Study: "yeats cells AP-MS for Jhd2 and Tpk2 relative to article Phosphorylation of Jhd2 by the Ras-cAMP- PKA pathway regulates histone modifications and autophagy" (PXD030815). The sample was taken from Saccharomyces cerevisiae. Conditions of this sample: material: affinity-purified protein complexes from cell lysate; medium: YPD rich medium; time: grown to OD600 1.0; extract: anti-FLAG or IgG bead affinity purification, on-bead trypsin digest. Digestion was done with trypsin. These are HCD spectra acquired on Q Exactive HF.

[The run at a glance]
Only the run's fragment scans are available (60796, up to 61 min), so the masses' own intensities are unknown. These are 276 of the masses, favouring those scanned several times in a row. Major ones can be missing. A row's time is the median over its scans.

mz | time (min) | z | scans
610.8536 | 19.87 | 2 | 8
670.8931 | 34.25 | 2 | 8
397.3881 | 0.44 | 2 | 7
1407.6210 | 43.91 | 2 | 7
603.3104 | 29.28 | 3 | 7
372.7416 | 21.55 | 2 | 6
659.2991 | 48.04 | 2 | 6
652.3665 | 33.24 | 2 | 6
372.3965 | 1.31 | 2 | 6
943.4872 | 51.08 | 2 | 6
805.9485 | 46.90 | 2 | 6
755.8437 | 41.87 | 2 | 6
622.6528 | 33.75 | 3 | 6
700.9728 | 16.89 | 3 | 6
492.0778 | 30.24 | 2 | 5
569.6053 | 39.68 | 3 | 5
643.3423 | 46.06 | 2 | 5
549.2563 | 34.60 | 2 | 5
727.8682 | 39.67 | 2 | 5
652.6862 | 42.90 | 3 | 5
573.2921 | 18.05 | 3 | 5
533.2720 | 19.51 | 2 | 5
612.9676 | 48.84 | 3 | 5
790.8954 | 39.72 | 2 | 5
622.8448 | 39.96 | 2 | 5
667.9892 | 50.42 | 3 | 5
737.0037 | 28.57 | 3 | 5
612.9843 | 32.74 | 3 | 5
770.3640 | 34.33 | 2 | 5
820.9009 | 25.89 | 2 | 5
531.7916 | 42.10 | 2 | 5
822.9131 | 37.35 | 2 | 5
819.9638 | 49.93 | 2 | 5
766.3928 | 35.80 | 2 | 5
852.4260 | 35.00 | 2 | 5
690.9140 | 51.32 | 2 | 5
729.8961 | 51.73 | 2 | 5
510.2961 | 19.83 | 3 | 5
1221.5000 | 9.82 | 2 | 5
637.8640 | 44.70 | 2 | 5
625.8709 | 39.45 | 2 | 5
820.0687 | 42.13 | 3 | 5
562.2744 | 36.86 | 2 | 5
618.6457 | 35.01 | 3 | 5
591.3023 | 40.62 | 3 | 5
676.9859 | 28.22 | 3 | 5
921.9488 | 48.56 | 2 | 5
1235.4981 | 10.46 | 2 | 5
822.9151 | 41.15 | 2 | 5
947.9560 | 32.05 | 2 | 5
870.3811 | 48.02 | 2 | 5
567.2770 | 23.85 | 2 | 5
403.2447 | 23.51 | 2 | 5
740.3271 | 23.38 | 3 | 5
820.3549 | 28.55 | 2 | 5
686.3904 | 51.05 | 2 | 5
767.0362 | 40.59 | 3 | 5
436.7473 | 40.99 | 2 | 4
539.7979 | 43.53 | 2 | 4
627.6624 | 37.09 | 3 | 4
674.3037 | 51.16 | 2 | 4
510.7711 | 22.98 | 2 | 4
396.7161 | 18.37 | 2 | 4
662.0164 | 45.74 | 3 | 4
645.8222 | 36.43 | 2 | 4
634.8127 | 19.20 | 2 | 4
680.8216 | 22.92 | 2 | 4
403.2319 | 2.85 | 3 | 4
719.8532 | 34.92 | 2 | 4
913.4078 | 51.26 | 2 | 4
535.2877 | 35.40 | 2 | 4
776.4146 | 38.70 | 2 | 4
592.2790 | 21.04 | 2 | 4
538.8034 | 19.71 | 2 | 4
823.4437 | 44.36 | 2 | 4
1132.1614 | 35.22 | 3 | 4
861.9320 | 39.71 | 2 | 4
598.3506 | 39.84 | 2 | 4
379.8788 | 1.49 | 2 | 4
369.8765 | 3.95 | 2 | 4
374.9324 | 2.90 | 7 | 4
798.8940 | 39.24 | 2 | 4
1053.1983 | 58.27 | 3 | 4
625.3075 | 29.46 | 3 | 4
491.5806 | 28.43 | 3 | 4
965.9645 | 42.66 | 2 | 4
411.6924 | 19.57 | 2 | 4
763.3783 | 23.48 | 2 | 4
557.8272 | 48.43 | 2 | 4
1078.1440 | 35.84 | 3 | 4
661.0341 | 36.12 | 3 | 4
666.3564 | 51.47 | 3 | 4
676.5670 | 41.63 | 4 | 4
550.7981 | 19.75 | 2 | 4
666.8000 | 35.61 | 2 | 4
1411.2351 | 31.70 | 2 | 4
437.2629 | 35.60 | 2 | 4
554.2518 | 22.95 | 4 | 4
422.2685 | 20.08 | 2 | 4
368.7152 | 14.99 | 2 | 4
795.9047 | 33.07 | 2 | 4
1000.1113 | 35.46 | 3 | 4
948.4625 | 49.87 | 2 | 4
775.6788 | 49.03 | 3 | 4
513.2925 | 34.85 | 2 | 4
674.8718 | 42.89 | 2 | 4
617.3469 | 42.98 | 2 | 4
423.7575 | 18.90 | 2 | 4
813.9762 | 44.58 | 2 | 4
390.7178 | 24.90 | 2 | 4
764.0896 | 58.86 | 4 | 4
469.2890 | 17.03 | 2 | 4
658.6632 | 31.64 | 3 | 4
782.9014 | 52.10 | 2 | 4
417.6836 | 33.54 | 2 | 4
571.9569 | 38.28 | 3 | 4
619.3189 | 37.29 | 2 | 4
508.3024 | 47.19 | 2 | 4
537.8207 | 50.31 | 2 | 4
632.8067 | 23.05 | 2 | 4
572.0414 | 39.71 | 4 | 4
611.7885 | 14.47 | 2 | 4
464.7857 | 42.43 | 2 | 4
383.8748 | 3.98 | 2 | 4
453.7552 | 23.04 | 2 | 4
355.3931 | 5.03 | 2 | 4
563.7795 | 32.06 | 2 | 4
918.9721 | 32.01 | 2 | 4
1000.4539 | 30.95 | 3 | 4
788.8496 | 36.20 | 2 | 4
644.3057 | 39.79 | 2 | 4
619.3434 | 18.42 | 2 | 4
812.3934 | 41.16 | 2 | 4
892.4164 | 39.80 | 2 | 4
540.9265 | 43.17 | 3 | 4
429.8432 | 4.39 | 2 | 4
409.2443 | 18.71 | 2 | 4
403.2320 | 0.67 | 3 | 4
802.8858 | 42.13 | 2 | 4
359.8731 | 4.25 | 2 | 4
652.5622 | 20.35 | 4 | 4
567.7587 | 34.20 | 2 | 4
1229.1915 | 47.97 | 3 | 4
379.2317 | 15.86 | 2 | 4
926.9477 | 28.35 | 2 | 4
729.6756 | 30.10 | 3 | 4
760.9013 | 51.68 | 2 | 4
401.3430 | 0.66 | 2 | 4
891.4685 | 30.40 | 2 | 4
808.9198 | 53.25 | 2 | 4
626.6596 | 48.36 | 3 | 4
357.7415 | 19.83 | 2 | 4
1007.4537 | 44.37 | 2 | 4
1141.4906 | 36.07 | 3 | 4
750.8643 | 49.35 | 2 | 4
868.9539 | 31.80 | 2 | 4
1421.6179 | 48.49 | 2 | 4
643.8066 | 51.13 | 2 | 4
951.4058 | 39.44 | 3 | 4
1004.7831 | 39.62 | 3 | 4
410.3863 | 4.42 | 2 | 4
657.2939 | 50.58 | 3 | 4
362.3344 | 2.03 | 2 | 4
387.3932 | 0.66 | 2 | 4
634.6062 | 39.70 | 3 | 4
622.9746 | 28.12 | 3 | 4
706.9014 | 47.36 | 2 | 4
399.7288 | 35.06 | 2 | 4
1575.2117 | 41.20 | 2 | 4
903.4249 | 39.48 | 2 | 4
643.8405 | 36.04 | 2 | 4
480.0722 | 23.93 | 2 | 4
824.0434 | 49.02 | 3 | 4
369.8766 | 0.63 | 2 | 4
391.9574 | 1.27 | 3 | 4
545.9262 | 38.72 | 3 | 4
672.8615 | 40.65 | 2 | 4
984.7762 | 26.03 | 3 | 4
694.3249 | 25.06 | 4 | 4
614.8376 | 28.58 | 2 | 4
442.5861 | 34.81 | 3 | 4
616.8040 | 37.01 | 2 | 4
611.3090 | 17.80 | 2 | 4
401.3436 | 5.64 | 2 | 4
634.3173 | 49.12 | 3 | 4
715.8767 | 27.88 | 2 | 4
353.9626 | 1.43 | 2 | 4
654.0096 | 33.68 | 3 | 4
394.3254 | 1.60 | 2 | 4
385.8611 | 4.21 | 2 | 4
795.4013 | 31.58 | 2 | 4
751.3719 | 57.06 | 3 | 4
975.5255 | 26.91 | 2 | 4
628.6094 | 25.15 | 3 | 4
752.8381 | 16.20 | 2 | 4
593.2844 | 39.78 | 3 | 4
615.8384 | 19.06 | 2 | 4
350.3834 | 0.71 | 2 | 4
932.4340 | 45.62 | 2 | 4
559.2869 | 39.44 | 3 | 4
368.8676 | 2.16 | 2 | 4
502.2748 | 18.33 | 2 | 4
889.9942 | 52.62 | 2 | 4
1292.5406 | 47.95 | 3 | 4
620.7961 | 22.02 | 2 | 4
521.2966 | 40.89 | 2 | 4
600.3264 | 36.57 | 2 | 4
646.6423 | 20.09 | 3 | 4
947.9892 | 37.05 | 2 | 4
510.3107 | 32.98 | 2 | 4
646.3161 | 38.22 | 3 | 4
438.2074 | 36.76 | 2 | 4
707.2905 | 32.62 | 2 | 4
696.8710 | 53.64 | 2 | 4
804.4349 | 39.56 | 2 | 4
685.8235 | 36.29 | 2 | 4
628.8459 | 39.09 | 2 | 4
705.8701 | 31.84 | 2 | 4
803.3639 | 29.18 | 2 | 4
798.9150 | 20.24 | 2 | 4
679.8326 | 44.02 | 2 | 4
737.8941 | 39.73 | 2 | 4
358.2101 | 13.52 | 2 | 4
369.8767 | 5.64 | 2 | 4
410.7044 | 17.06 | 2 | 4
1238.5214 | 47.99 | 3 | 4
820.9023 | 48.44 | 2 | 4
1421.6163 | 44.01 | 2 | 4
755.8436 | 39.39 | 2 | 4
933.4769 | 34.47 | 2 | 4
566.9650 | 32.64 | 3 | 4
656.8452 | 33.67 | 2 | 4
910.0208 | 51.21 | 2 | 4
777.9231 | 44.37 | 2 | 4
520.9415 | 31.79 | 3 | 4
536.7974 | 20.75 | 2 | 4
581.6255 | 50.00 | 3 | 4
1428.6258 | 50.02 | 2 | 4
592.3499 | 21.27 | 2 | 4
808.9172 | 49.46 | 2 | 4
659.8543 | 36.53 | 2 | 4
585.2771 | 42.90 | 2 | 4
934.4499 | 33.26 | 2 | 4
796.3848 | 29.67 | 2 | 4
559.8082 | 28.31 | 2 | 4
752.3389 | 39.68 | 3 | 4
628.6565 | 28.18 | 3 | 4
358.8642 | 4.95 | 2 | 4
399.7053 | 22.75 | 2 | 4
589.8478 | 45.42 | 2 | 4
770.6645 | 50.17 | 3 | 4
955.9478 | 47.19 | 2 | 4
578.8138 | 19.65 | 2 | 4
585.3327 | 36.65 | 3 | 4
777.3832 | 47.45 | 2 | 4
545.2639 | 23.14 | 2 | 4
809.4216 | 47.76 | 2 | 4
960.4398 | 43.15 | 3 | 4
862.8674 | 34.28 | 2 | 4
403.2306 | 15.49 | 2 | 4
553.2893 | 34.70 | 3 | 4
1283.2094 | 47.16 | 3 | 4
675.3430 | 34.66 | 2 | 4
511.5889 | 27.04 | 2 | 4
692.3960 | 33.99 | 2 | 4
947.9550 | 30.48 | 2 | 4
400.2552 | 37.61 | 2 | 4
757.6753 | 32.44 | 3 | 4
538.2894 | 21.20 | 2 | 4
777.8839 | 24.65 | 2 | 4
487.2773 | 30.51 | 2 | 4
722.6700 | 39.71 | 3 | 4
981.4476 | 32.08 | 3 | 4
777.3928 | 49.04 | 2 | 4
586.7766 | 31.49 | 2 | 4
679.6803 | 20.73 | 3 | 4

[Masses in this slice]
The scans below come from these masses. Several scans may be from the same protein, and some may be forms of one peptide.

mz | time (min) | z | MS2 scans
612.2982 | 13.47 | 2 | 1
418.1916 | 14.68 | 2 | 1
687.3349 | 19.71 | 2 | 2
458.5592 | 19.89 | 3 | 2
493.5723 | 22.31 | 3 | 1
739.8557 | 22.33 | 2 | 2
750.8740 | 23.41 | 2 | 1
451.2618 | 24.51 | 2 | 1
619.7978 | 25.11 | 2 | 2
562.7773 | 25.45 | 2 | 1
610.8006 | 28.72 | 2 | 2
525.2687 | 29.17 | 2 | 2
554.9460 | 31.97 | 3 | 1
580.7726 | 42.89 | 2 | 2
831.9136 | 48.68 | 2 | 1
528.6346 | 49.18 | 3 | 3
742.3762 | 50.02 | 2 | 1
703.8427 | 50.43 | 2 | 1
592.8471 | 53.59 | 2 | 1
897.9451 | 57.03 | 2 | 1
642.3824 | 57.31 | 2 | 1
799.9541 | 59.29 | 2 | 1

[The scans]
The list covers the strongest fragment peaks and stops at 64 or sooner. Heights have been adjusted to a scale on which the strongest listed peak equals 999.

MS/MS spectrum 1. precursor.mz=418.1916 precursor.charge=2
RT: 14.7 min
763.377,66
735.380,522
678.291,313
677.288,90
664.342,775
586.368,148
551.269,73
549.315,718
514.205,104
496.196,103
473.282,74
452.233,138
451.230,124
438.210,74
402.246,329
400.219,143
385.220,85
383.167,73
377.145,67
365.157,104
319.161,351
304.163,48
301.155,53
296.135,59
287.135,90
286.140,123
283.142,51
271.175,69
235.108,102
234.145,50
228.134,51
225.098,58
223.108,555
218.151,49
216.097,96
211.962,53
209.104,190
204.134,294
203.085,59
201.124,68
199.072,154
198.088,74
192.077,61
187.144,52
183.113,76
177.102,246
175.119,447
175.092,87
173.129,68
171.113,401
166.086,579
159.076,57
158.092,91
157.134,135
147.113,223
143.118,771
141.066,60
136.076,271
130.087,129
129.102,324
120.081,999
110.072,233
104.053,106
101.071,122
Best hit: AHSSMVGF (prob. 0.99)
From: Phosphoglycerate kinase (PGK1, P00560)
What each peak is:
  104.053 imm. M
  110.072 imm. H
  120.081 imm. F
  166.086 y1
  209.104 b2
  223.108 y2
  296.135 b3
  304.163 y3-H2O
  365.157 b4-H2O
  383.167 b4
  496.196 b5-H2O
  514.205 b5

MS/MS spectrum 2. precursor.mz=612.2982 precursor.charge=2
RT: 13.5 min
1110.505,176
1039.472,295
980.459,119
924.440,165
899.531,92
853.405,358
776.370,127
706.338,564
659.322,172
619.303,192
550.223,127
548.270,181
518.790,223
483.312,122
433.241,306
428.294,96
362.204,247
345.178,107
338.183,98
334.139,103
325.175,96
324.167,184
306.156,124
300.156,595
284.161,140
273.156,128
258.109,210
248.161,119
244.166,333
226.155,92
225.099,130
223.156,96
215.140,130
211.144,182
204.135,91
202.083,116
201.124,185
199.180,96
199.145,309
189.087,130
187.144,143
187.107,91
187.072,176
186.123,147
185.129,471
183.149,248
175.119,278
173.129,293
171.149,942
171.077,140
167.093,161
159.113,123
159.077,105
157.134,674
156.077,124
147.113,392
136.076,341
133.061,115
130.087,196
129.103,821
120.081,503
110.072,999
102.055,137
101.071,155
Best hit: IADAFSADANTK (prob. 0.99)
From: Phosphoglycerate kinase (PGK1, P00560)
What each peak is:
  120.081 imm. F
  129.103 y1-H2O
  130.087 y1-NH3
  147.113 y1
  157.134 a2
  185.129 b2
  248.161 y2
  258.109 ADA internal
  300.156 b3
  334.139 DAF internal
  345.178 y3-NH3
  362.204 y3
  433.241 y4
  548.270 y5
  619.303 y6
  706.338 y7
  853.405 y8
  924.440 y9
  1039.472 y10
  1110.505 y11

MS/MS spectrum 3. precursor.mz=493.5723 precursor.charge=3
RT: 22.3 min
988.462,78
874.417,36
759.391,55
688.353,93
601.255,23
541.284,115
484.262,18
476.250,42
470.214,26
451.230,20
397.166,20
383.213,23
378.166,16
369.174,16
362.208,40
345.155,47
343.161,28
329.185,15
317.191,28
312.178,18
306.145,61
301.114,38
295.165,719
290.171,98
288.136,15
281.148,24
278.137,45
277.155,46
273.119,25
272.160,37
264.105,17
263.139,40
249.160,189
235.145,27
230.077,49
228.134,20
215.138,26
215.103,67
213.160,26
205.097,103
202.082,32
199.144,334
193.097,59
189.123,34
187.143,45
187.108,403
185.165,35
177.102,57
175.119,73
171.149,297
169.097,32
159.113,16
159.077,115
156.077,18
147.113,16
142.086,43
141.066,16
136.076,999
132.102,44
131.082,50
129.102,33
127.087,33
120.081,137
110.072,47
Best hit: DVYINDAFGTAHR (prob. 0.99)
From: Phosphoglycerate kinase (PGK1, P00560)
What each peak is:
  110.072 imm. H
  120.081 imm. F
  131.082 GT-CO internal
  136.076 imm. Y
  141.066 GT-H2O internal
  159.077 GT internal
  175.119 y1
  177.102 FG-CO internal
  187.108 a2
  202.082 ND-CO internal
  205.097 FG internal
  215.103 b2
  228.134 IN internal
  230.077 ND internal
  235.145 VY-CO internal
  249.160 YI-CO internal
  263.139 VY internal
  277.155 YI internal
  288.136 FGT-H2O internal
  301.114 NDA internal
  306.145 FGT internal
  312.178 y2
  343.161 IND internal
  378.166 b3
  383.213 y3
  484.262 y4
  541.284 y5
  688.353 y6
  759.391 y7
  874.417 y8
  988.462 y9

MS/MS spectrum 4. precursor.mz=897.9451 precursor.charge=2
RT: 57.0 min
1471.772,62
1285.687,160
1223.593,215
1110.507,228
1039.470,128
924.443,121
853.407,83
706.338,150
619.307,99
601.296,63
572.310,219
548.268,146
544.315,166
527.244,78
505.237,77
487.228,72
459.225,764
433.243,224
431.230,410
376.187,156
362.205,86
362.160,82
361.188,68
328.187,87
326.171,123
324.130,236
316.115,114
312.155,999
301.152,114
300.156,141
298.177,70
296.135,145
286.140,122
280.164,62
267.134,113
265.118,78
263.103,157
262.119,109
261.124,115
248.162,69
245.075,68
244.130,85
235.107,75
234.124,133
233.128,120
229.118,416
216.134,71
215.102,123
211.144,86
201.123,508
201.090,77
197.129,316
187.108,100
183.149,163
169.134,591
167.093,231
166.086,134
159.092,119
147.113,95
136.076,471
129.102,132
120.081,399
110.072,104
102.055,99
Compared with scan 2, the neutral mass is about 571.29 Da heavier. Recurring here: scan 2's y4, y5, y6, y7, y8, y9, y10 and y11.
Best hit: PVDFIIADAFSADANTK (prob. 0.99)
From: Phosphoglycerate kinase (PGK1, P00560)
What each peak is:
  120.081 imm. F
  129.102 y1-H2O
  147.113 y1
  169.134 a2
  187.108 VD-CO internal
  197.129 b2
  215.102 VD internal
  235.107 FS internal
  248.162 y2
  263.103 DF internal
  300.156 IAD internal
  312.155 b3
  362.205 y3
  376.187 DFI internal
  431.230 a4
  433.243 y4
  459.225 b4
  544.315 a5
  548.268 y5
  572.310 b5
  601.296 y6-H2O
  619.307 y6
  706.338 y7
  853.407 y8
  924.443 y9
  1039.470 y10
  1110.507 y11
  1223.593 y12

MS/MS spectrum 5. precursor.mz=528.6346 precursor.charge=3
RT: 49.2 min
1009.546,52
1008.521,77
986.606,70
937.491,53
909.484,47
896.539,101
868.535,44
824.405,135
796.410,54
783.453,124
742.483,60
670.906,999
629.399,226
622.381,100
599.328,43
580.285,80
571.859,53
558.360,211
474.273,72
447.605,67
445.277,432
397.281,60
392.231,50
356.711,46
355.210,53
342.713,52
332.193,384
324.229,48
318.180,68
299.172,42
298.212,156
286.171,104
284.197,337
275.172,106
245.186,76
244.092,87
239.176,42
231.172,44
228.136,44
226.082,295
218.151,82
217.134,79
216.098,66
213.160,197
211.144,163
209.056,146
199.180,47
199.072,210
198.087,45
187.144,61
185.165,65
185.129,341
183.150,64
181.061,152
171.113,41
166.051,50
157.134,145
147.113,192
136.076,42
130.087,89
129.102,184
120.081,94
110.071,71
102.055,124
Best hit: ENPTRPFLAILGGAK (prob. 0.99)
From: Phosphoglycerate kinase (PGK1, P00560)
What each peak is:
  102.055 a1
  120.081 imm. F
  129.102 y1-H2O
  130.087 y1-NH3
  147.113 y1
  157.134 LA-CO internal
  171.113 LG internal
  185.129 LA internal
  216.098 a2
  218.151 y2
  226.082 b2-H2O
  228.136 LGG internal
  244.092 b2
  275.172 y3
  284.197 ILG internal
  298.212 LAI internal
  299.172 LGGA internal
  332.193 y4
  355.210 PTR internal
  445.277 y5
  447.605 y13³⁺
  558.360 y6
  571.859 y11²⁺
  580.285 b5-H2O
  599.328 PTRPF internal
  622.381 y12²⁺
  629.399 y7
  670.906 y13²⁺
  742.483 y8
  824.405 b7-H2O
  937.491 b8-H2O
  986.606 y10
  1008.521 b9-H2O

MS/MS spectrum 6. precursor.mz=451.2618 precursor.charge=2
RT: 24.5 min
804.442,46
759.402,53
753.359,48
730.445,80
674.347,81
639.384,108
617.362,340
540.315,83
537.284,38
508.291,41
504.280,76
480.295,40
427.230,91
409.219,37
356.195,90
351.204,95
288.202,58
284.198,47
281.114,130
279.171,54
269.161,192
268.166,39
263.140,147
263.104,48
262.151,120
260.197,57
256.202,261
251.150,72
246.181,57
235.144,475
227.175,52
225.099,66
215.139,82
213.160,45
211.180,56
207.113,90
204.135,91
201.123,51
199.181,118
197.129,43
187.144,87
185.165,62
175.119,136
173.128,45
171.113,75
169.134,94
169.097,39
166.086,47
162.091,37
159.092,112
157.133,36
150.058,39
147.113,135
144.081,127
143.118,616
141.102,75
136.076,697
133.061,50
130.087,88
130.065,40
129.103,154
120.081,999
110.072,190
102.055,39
Best hit: YVVLASHL (prob. 0.90)
From: Phosphoglycerate kinase (PGK1, P00560)
What each peak is:
  110.072 imm. H
  136.076 imm. Y
  235.144 a2
  251.150 y2-H2O
  263.140 b2
  269.161 y2
  284.198 VLA internal
  356.195 y3
  409.219 y4-H2O
  427.230 y4
  540.315 y5
  639.384 y6

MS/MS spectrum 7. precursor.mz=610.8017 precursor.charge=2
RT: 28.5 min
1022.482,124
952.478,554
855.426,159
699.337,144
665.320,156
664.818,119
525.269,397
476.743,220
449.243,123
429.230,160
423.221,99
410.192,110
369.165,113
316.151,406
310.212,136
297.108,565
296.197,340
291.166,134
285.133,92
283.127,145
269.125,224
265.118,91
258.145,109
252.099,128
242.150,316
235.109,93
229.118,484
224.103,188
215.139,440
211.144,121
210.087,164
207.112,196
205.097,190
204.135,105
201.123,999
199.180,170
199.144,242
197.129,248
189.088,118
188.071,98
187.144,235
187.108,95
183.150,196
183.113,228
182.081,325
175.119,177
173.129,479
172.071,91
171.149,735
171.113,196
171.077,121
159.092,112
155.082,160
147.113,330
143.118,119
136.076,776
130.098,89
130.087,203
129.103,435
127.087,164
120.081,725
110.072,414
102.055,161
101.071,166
Best hit: NGPPGVFEFEK (prob. 0.99)
From: Phosphoglycerate kinase (PGK1, P00560)
What each peak is:
  102.055 imm. E
  120.081 imm. F
  129.103 y1-H2O
  130.087 y1-NH3
  147.113 y1
  172.071 b2
  252.099 b3-NH3
  258.145 y2-H2O
  269.125 b3
  423.221 y3
  476.743 y8²⁺
  525.269 y9²⁺
  699.337 y5
  855.426 y7
  952.478 y8

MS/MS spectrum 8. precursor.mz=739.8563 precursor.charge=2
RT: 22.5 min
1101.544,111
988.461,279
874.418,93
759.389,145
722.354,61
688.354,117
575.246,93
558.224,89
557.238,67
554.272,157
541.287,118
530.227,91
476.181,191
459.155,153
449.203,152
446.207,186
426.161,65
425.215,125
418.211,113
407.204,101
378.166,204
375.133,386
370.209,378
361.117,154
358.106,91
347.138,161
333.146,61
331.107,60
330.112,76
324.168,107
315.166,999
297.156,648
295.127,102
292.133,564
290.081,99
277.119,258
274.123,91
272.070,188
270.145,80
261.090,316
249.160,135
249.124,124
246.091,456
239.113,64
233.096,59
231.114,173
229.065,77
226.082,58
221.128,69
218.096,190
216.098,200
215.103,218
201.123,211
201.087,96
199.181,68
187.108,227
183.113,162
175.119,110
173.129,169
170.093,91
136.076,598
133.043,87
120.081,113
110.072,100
The same neutral mass as scan 3, at another charge and at about the same time. Recurring here: scan 3's b2, b3, y1, y5, y6, y7, y8 and y9.
Best hit: DVYINDAFGTAHR (prob. 0.99)
From: Phosphoglycerate kinase (PGK1, P00560)
What each peak is:
  110.072 imm. H
  120.081 imm. F
  136.076 imm. Y
  175.119 y1
  187.108 a2
  215.103 b2
  378.166 b3
  541.287 y5
  688.354 y6
  759.389 y7
  874.418 y8
  988.461 y9
  1101.544 y10

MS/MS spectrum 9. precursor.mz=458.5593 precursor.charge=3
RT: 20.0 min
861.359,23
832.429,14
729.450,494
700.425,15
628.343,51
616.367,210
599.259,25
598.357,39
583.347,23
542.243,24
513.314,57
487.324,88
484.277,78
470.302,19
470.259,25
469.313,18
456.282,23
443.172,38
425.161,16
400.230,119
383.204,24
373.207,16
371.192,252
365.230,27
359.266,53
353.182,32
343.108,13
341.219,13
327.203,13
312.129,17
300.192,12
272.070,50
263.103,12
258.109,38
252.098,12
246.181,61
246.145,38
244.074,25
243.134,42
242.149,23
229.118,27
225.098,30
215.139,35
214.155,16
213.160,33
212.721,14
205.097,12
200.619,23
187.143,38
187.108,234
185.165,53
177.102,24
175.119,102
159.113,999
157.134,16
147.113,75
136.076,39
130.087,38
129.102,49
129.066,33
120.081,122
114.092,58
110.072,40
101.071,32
Best hit: HSSMVGFDLPQR (prob. 0.99)
From: Phosphoglycerate kinase (PGK1, P00560)
What each peak is:
  101.071 imm. Q
  110.072 imm. H
  120.081 imm. F
  175.119 y1
  200.619 y3²⁺
  225.098 b2
  312.129 b3
  383.204 y3-NH3
  400.230 y3
  425.161 b4-H2O
  443.172 b4
  513.314 y4
  542.243 b5
  599.259 b6
  628.343 y5
  832.429 y7
  861.359 b8

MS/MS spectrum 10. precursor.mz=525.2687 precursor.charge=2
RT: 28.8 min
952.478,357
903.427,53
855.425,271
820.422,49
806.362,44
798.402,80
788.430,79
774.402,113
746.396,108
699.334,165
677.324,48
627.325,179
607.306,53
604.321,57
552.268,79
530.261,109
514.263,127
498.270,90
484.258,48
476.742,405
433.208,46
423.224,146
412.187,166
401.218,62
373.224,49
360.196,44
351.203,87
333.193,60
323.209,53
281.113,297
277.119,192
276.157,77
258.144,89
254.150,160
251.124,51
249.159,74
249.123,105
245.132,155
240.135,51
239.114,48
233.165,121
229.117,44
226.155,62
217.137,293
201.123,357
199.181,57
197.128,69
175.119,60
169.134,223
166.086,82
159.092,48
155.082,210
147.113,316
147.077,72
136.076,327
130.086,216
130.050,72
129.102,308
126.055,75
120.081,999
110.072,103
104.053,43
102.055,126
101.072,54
Against scan 7, this peptide measures about 171.07 Da lighter. Recurring here: that scan's y1, y3, y5, y7, y8 and y8²⁺.
Best hit: PPGVFEFEK (prob. 0.99)
From: Phosphoglycerate kinase (PGK1, P00560)
What each peak is:
  102.055 imm. E
  120.081 imm. F
  129.102 y1-H2O
  130.086 y1-NH3
  147.113 y1
  155.082 PG internal
  249.123 FE-CO internal
  254.150 PGV internal
  258.144 y2-H2O
  276.157 y2
  277.119 FE internal
  323.209 a4
  333.193 b4-H2O
  351.203 b4
  401.218 PGVF internal
  423.224 y3
  433.208 GVFE internal
  476.742 y8²⁺
  498.270 b5
  530.261 PGVFE internal
  552.268 y4
  699.334 y5
  798.402 y6
  855.425 y7
  903.427 b8
  952.478 y8

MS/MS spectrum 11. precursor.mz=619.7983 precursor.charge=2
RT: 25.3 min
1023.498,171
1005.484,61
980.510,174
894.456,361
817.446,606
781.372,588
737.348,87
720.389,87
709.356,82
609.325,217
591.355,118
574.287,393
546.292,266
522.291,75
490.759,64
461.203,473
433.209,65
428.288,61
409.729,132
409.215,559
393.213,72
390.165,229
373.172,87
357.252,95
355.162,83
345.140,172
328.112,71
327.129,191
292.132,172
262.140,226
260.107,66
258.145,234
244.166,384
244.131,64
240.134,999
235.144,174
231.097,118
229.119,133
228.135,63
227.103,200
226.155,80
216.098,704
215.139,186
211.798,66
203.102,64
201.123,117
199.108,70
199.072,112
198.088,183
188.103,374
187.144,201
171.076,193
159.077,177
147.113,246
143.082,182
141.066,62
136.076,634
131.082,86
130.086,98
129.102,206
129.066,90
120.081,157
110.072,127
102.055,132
Best hit: NTEIGDSIFDK (prob. 0.99)
From: Phosphoglycerate kinase (PGK1, P00560)
What each peak is:
  102.055 imm. E
  120.081 imm. F
  129.102 y1-H2O
  130.086 y1-NH3
  147.113 y1
  188.103 a2
  198.088 b2-H2O
  199.072 b2-NH3
  216.098 b2
  244.131 y2-H2O
  262.140 y2
  327.129 b3-H2O
  328.112 b3-NH3
  345.140 b3
  373.172 IGDS internal
  522.291 y4
  609.325 y5
  781.372 y7
  894.456 y8
  1005.484 y9-H2O
  1023.498 y9

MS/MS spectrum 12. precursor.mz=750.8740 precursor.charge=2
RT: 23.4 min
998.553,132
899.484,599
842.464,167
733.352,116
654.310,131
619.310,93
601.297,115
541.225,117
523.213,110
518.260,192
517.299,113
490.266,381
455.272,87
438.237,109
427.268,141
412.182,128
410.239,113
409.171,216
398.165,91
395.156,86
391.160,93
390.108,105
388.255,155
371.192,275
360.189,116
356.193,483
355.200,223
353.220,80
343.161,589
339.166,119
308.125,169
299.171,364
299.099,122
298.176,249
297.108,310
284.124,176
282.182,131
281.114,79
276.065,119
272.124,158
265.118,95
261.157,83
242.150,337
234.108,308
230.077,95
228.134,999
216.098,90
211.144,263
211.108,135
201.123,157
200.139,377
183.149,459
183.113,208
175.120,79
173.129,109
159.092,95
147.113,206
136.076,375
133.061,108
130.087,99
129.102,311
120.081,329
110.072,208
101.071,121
Best hit: LNDC[+57.0215]VGPEVEAAVK (prob. 0.99)
From: Phosphoglycerate kinase (PGK1, P00560)
What each peak is:
  129.102 y1-H2O
  130.087 y1-NH3
  147.113 y1
  200.139 a2
  211.108 b2-NH3
  228.134 b2
  242.150 AAV internal
  272.124 EAA internal
  284.124 GPE internal
  343.161 b3
  371.192 VEAA internal
  388.255 y4
  390.108 NDC[+57.0215] internal
  517.299 y5
  842.464 y8
  899.484 y9
  998.553 y10

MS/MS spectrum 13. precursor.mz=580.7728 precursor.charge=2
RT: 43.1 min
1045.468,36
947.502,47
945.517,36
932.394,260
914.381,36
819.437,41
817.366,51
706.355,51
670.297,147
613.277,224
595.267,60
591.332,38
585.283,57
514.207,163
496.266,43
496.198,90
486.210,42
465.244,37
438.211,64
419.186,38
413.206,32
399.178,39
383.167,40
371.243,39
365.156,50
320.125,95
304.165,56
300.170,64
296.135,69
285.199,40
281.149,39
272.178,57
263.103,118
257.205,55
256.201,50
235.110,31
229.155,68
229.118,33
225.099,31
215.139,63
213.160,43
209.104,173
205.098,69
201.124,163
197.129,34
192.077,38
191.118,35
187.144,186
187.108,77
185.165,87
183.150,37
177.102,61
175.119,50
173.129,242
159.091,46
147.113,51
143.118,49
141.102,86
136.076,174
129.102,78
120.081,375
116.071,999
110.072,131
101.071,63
Against scan 1, this peptide measures about 325.16 Da heavier. Recurring here: that scan's b2, b3, b4 and b5.
Best hit: AHSSMVGFDLP (prob. 0.99)
From: Phosphoglycerate kinase (PGK1, P00560)
What each peak is:
  110.072 imm. H
  116.071 y1
  120.081 imm. F
  177.102 GF-CO internal
  201.124 DL-CO internal
  205.098 GF internal
  209.104 b2
  225.099 HS internal
  229.118 DL internal
  229.155 y2
  235.110 FD-CO internal
  263.103 FD internal
  296.135 b3
  304.165 VGF internal
  320.125 GFD internal
  365.156 b4-H2O
  383.167 b4
  486.210 a5
  496.198 b5-H2O
  514.207 b5
  585.283 a6
  595.267 b6-H2O
  613.277 b6
  670.297 b7
  817.366 b8
  914.381 b9-H2O
  932.394 b9
  1045.468 b10

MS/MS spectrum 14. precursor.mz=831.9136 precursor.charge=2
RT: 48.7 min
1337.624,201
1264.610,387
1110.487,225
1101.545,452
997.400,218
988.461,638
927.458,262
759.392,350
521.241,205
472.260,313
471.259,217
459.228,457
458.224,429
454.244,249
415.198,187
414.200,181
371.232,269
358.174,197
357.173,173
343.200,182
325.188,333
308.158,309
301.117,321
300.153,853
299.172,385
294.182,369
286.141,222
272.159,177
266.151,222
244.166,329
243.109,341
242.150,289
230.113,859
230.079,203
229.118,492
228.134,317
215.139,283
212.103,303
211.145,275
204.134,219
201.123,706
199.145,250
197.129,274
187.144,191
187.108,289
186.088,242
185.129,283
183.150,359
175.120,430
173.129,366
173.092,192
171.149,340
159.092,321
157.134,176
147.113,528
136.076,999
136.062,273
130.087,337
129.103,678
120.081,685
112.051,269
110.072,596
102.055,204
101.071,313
Compared with scan 8, this peptide measures about 184.11 Da heavier. The peaks in common include scan 8's y1, y7, y9 and y10.
Best hit: LADVYINDAFGTAHR (prob. 0.99)
From: Phosphoglycerate kinase (PGK1, P00560)
What each peak is:
  110.072 imm. H
  120.081 imm. F
  136.076 imm. Y
  157.134 a2
  175.120 y1
  185.129 b2
  212.103 GTA-H2O internal
  230.113 GTA internal
  272.159 a3
  286.141 ADV internal
  300.153 b3
  301.117 NDA internal
  414.200 INDA internal
  759.392 y7
  988.461 y9
  1101.545 y10
  1264.610 y11

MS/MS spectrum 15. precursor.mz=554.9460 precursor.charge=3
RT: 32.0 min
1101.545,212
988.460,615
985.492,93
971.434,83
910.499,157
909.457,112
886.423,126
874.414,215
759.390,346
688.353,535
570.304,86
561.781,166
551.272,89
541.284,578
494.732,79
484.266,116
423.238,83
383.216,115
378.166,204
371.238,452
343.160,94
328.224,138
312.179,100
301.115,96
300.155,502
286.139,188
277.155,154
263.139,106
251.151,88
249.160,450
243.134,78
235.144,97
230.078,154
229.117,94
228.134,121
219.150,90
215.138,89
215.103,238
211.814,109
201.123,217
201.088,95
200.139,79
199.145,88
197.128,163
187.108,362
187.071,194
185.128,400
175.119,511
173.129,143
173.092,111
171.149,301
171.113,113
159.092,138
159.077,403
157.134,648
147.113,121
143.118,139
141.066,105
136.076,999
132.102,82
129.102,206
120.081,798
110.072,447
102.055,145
The same neutral mass as scan 14, in a different charge state, but 17 min earlier. Recurring here: that scan's b2, b3, y1, y7, y9 and y10.
Best hit: LADVYINDAFGTAHR (prob. 0.99)
From: Phosphoglycerate kinase (PGK1, P00560)
What each peak is:
  110.072 imm. H
  120.081 imm. F
  136.076 imm. Y
  141.066 GT-H2O internal
  157.134 a2
  159.077 GT internal
  173.092 TA internal
  175.119 y1
  185.128 b2
  187.071 AD internal
  187.108 DV-CO internal
  200.139 IN-CO internal
  215.103 DV internal
  228.134 IN internal
  230.078 ND internal
  235.144 VY-CO internal
  249.160 YI-CO internal
  263.139 VY internal
  277.155 YI internal
  286.139 ADV internal
  300.155 b3
  301.115 NDA internal
  312.179 y2
  343.160 IND internal
  378.166 DVY internal
  383.216 y3
  484.266 y4
  494.732 y9²⁺
  541.284 y5
  551.272 y10²⁺
  688.353 y6
  759.390 y7
  874.414 y8
  886.423 b8-H2O
  971.434 y9-NH3
  988.460 y9
  1101.545 y10

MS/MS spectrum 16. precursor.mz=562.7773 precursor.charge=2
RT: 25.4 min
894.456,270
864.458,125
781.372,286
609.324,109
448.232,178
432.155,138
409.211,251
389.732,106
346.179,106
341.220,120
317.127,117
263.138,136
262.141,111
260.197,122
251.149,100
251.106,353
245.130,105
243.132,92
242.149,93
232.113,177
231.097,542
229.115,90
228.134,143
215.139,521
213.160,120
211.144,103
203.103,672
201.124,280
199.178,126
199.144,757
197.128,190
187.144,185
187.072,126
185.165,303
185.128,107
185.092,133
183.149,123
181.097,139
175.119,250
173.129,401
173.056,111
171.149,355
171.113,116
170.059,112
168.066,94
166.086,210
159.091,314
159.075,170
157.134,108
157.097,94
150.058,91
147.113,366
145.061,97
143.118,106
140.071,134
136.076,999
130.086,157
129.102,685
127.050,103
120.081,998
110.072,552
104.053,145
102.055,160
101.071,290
Compared with scan 11, this peptide measures about 114.04 Da lighter. The peaks in common include scan 11's y1, y2, y5, y7 and y8. Moved by the same mass: that scan's b3 to 231.097 (b2 here).
Best hit: TEIGDSIFDK (prob. 0.99)
From: Phosphoglycerate kinase (PGK1, P00560)
What each peak is:
  102.055 imm. E
  120.081 imm. F
  129.102 y1-H2O
  130.086 y1-NH3
  147.113 y1
  203.103 a2
  231.097 b2
  262.141 y2
  409.211 y3
  609.324 y5
  781.372 y7
  894.456 y8

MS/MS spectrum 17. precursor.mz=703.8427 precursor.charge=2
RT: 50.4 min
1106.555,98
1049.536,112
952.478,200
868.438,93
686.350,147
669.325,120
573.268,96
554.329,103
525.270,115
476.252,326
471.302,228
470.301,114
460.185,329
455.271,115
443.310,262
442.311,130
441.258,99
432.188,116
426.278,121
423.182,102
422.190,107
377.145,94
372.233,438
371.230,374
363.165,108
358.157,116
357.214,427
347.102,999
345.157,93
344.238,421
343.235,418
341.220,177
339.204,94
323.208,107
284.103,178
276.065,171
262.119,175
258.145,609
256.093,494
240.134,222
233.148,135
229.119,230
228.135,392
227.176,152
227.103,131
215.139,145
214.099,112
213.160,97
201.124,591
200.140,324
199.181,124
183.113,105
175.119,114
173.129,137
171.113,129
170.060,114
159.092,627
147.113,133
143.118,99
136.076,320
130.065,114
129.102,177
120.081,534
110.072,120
Compared with scan 7, the neutral mass is about 186.08 Da heavier. The peaks in common include scan 7's y1, y8 and y9²⁺. Shifted by that mass: that scan's b2 to 358.157 (b3 here).
Best hit: WNGPPGVFEFEK (prob. 0.60)
From: Phosphoglycerate kinase (PGK1, P00560), if the peptide is right
What each peak is:
  120.081 imm. F
  129.102 y1-H2O
  147.113 y1
  159.092 imm. W
  258.145 y2-H2O
  284.103 b2-NH3
  358.157 b3
  525.270 y9²⁺
  952.478 y8
  1049.536 y9
  1106.555 y10

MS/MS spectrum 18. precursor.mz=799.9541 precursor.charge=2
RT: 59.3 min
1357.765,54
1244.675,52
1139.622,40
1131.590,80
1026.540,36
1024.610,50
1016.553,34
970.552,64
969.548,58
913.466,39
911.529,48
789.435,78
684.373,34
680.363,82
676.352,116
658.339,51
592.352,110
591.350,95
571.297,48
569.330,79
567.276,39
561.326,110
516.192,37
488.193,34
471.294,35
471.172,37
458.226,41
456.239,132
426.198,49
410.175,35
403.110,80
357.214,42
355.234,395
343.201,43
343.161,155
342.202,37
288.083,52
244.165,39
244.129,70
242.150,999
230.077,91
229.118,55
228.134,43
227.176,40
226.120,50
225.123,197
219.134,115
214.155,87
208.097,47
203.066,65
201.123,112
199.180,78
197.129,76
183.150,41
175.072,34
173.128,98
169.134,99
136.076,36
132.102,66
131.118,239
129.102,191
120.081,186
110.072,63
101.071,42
Best hit: IQLIDNLLDKVDSI (prob. 0.99)
From: Phosphoglycerate kinase (PGK1, P00560)
What each peak is:
  101.071 imm. Q
  132.102 y1
  175.072 DS-CO internal
  199.180 LI-CO internal
  201.123 y2-H2O
  203.066 DS internal
  214.155 a2
  219.134 y2
  225.123 b2-NH3
  227.176 LI internal
  228.134 NL internal
  229.118 ID internal
  230.077 DN internal
  242.150 b2
  244.129 DK internal
  342.202 LID internal
  343.161 IDN internal
  343.201 DKV internal
  355.234 b3
  357.214 LDK internal
  458.226 DKVD internal
  561.326 y5
  658.339 y6-H2O
  676.352 y6
  680.363 b6-NH3
  789.435 y7
  1131.590 y10
  1244.675 y11
  1357.765 y12

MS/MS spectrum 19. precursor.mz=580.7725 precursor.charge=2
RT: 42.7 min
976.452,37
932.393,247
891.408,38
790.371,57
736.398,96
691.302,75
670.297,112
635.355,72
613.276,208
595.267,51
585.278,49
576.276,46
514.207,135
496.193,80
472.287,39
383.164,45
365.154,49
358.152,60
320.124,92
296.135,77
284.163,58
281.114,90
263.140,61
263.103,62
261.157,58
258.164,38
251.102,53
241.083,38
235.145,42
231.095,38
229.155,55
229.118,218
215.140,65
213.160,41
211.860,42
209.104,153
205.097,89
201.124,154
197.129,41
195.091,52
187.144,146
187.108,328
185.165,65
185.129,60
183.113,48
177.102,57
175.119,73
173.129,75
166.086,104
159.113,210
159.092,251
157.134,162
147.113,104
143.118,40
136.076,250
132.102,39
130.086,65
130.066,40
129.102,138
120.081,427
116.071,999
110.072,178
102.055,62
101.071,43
The same precursor as scan 13 and at about the same time. The peaks in common include scan 13's b3, b4, b5, b6, b7, b9, y1 and y2.
Best hit: AHSSMVGFDLP (prob. 0.99)
From: Phosphoglycerate kinase (PGK1, P00560)
What each peak is:
  110.072 imm. H
  116.071 y1
  120.081 imm. F
  209.104 b2
  229.155 y2
  296.135 b3
  320.124 GFD internal
  365.154 b4-H2O
  383.164 b4
  496.193 b5-H2O
  514.207 b5
  585.278 a6
  595.267 b6-H2O
  613.276 b6
  670.297 b7
  932.393 b9

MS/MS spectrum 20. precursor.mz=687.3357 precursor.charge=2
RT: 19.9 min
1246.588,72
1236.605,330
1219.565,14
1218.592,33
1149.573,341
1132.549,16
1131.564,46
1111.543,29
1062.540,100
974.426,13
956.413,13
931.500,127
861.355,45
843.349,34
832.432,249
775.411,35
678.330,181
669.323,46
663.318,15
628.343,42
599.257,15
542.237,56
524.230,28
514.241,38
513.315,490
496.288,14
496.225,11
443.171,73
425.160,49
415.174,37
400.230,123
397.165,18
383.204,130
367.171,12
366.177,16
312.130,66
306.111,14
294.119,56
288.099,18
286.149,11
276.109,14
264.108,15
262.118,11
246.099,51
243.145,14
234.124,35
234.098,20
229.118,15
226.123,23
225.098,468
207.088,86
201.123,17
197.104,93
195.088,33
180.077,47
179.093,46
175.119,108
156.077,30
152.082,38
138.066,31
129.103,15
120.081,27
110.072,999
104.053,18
Same neutral mass as scan 9, in a different charge state and at about the same time. Shared peaks include scan 9's b5, b6, b8, y1, y3, y4, y5 and y7.
Best hit: HSSMVGFDLPQR (prob. 0.99)
From: Phosphoglycerate kinase (PGK1, P00560)
What each peak is:
  104.053 imm. M
  110.072 imm. H
  120.081 imm. F
  175.119 y1
  197.104 a2
  201.123 DL-CO internal
  207.088 b2-H2O
  225.098 b2
  229.118 DL internal
  286.149 y2-NH3
  288.099 SSM-H2O internal
  294.119 b3-H2O
  306.111 SSM internal
  312.130 b3
  383.204 y3-NH3
  400.230 y3
  415.174 a4
  425.160 b4-H2O
  443.171 b4
  496.288 y4-NH3
  513.315 y4
  514.241 a5
  524.230 b5-H2O
  542.237 b5
  599.257 b6
  628.343 y5
  678.330 precursor-H2O²⁺
  775.411 y6
  832.432 y7
  843.349 b8-H2O
  861.355 b8
  931.500 y8
  1062.540 y9
  1131.564 y10-H2O
  1132.549 y10-NH3
  1149.573 y10
  1218.592 y11-H2O
  1236.605 y11

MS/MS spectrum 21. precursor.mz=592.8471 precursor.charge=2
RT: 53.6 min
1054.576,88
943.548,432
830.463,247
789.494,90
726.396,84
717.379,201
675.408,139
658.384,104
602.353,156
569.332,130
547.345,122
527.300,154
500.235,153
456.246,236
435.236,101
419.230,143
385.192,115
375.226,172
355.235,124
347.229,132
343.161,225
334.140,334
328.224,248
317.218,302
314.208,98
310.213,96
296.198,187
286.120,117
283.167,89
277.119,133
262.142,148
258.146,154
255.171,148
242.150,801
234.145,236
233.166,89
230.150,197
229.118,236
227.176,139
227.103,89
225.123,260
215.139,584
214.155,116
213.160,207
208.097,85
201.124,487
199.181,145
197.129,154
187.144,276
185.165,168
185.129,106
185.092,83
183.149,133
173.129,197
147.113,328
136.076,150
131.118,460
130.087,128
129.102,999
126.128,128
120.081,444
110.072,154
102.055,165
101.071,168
Compared with scan 18, this peptide measures about 414.21 Da lighter. Recurring here: that scan's b2 and b3. Shifted by that mass: that scan's y5 to 147.113 (y1 here), y6 to 262.142 (y2 here), y7 to 375.226 (y3 here), y10 to 717.379 (y6 here), y11 to 830.463 (y7 here).
Best hit: IQLIDNLLDK (prob. 0.99)
From: Phosphoglycerate kinase (PGK1, P00560)
What each peak is:
  101.071 imm. Q
  129.102 y1-H2O
  130.087 y1-NH3
  147.113 y1
  214.155 a2
  225.123 b2-NH3
  242.150 b2
  262.142 y2
  343.161 IDN internal
  355.235 b3
  375.226 y3
  456.246 LIDN internal
  527.300 y9-H2O²⁺
  602.353 y5
  717.379 y6
  830.463 y7
  943.548 y8
  1054.576 y9-NH3

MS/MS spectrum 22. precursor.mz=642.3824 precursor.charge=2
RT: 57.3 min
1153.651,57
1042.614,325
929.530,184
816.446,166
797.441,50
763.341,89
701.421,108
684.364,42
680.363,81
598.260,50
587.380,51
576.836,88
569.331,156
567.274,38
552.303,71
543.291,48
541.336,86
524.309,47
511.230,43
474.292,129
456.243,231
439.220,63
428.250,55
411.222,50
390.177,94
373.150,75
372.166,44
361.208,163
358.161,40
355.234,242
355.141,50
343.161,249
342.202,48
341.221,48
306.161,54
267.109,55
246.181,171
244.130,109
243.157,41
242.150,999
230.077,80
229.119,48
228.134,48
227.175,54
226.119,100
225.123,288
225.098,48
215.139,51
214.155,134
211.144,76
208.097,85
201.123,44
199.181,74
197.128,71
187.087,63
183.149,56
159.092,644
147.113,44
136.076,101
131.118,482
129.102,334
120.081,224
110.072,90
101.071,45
Compared with scan 21, this peptide measures about 99.07 Da heavier. Recurring here: that scan's b2 and b3. Moved by the same mass: that scan's y1 to 246.181 (y2 here), y2 to 361.208 (y3 here), y3 to 474.292 (y4 here), y5 to 701.421 (y6 here), y6 to 816.446 (y7 here).
Best hit: IQLIDNLLDKV (prob. 0.99)
From: Phosphoglycerate kinase (PGK1, P00560)
What each peak is:
  101.071 imm. Q
  199.181 LI-CO internal
  201.123 ID-CO internal
  214.155 a2
  225.123 b2-NH3
  227.175 LI internal
  228.134 NL internal
  229.119 ID internal
  230.077 DN internal
  242.150 b2
  244.130 DK internal
  246.181 y2
  341.221 NLL internal
  342.202 LID internal
  343.161 IDN internal
  355.234 b3
  361.208 y3
  456.243 LIDN internal
  474.292 y4
  576.836 y10-H2O²⁺
  587.380 y5
  680.363 b6-NH3
  701.421 y6
  816.446 y7
  929.530 y8
  1042.614 y9
  1153.651 y10-NH3

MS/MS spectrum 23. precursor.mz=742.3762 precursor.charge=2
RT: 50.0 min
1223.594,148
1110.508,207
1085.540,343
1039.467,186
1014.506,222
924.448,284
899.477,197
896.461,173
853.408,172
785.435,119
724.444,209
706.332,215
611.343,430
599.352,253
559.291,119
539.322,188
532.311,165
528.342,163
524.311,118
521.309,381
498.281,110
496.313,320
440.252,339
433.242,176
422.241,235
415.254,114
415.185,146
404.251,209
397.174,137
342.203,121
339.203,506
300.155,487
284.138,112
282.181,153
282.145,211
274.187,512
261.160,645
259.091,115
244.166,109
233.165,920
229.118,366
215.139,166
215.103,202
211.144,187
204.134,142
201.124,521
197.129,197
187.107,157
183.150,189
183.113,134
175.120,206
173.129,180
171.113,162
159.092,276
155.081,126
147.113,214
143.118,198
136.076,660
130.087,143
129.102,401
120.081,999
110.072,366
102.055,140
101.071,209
Relative to scan 2, this peptide measures about 260.16 Da heavier. The peaks in common include that scan's y1, y4, y7, y8, y9, y10 and y11.
Best hit: FIIADAFSADANTK (prob. 0.99)
From: Phosphoglycerate kinase (PGK1, P00560)
What each peak is:
  120.081 imm. F
  129.102 y1-H2O
  130.087 y1-NH3
  147.113 y1
  233.165 a2
  261.160 b2
  300.155 IAD internal
  433.242 y4
  706.332 y7
  853.408 y8
  924.448 y9
  1039.467 y10
  1110.508 y11
  1223.594 y12

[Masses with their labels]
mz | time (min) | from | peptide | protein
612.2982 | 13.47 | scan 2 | IADAFSADANTK | PGK1
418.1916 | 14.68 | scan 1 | AHSSMVGF | PGK1
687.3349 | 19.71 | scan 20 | HSSMVGFDLPQR | PGK1
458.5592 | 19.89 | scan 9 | HSSMVGFDLPQR | PGK1
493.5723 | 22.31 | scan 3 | DVYINDAFGTAHR | PGK1
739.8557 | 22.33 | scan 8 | DVYINDAFGTAHR | PGK1
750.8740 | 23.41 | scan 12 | LNDC[+57.0215]VGPEVEAAVK | PGK1
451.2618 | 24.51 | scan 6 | YVVLASHL | PGK1
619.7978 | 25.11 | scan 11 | NTEIGDSIFDK | PGK1
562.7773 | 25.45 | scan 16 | TEIGDSIFDK | PGK1
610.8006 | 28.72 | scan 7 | NGPPGVFEFEK | PGK1
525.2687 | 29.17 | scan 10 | PPGVFEFEK | PGK1
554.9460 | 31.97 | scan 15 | LADVYINDAFGTAHR | PGK1
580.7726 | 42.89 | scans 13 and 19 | AHSSMVGFDLP | PGK1
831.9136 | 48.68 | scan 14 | LADVYINDAFGTAHR | PGK1
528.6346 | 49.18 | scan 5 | ENPTRPFLAILGGAK | PGK1
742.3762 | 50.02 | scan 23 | FIIADAFSADANTK | PGK1
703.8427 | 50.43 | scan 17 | WNGPPGVFEFEK (uncertain) | PGK1, if the peptide is right
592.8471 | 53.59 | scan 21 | IQLIDNLLDK | PGK1
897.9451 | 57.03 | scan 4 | PVDFIIADAFSADANTK | PGK1
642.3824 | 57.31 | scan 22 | IQLIDNLLDKV | PGK1
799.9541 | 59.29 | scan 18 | IQLIDNLLDKVDSI | PGK1

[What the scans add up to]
- Scans 1, 2, 3, 4, 5, 6, 7, 8, 9, 10, 11, 12, 13, 14, 15, 16, 18, 19, 20, 21, 22 and 23: 18 peptides of Phosphoglycerate kinase (PGK1, P00560). These scans cover residues 57-64, 95-108, 155-182, 200-214, 219-232, 248-258, 281-297 and 335-345 of its 416 residues. Scan 17 may belong here too.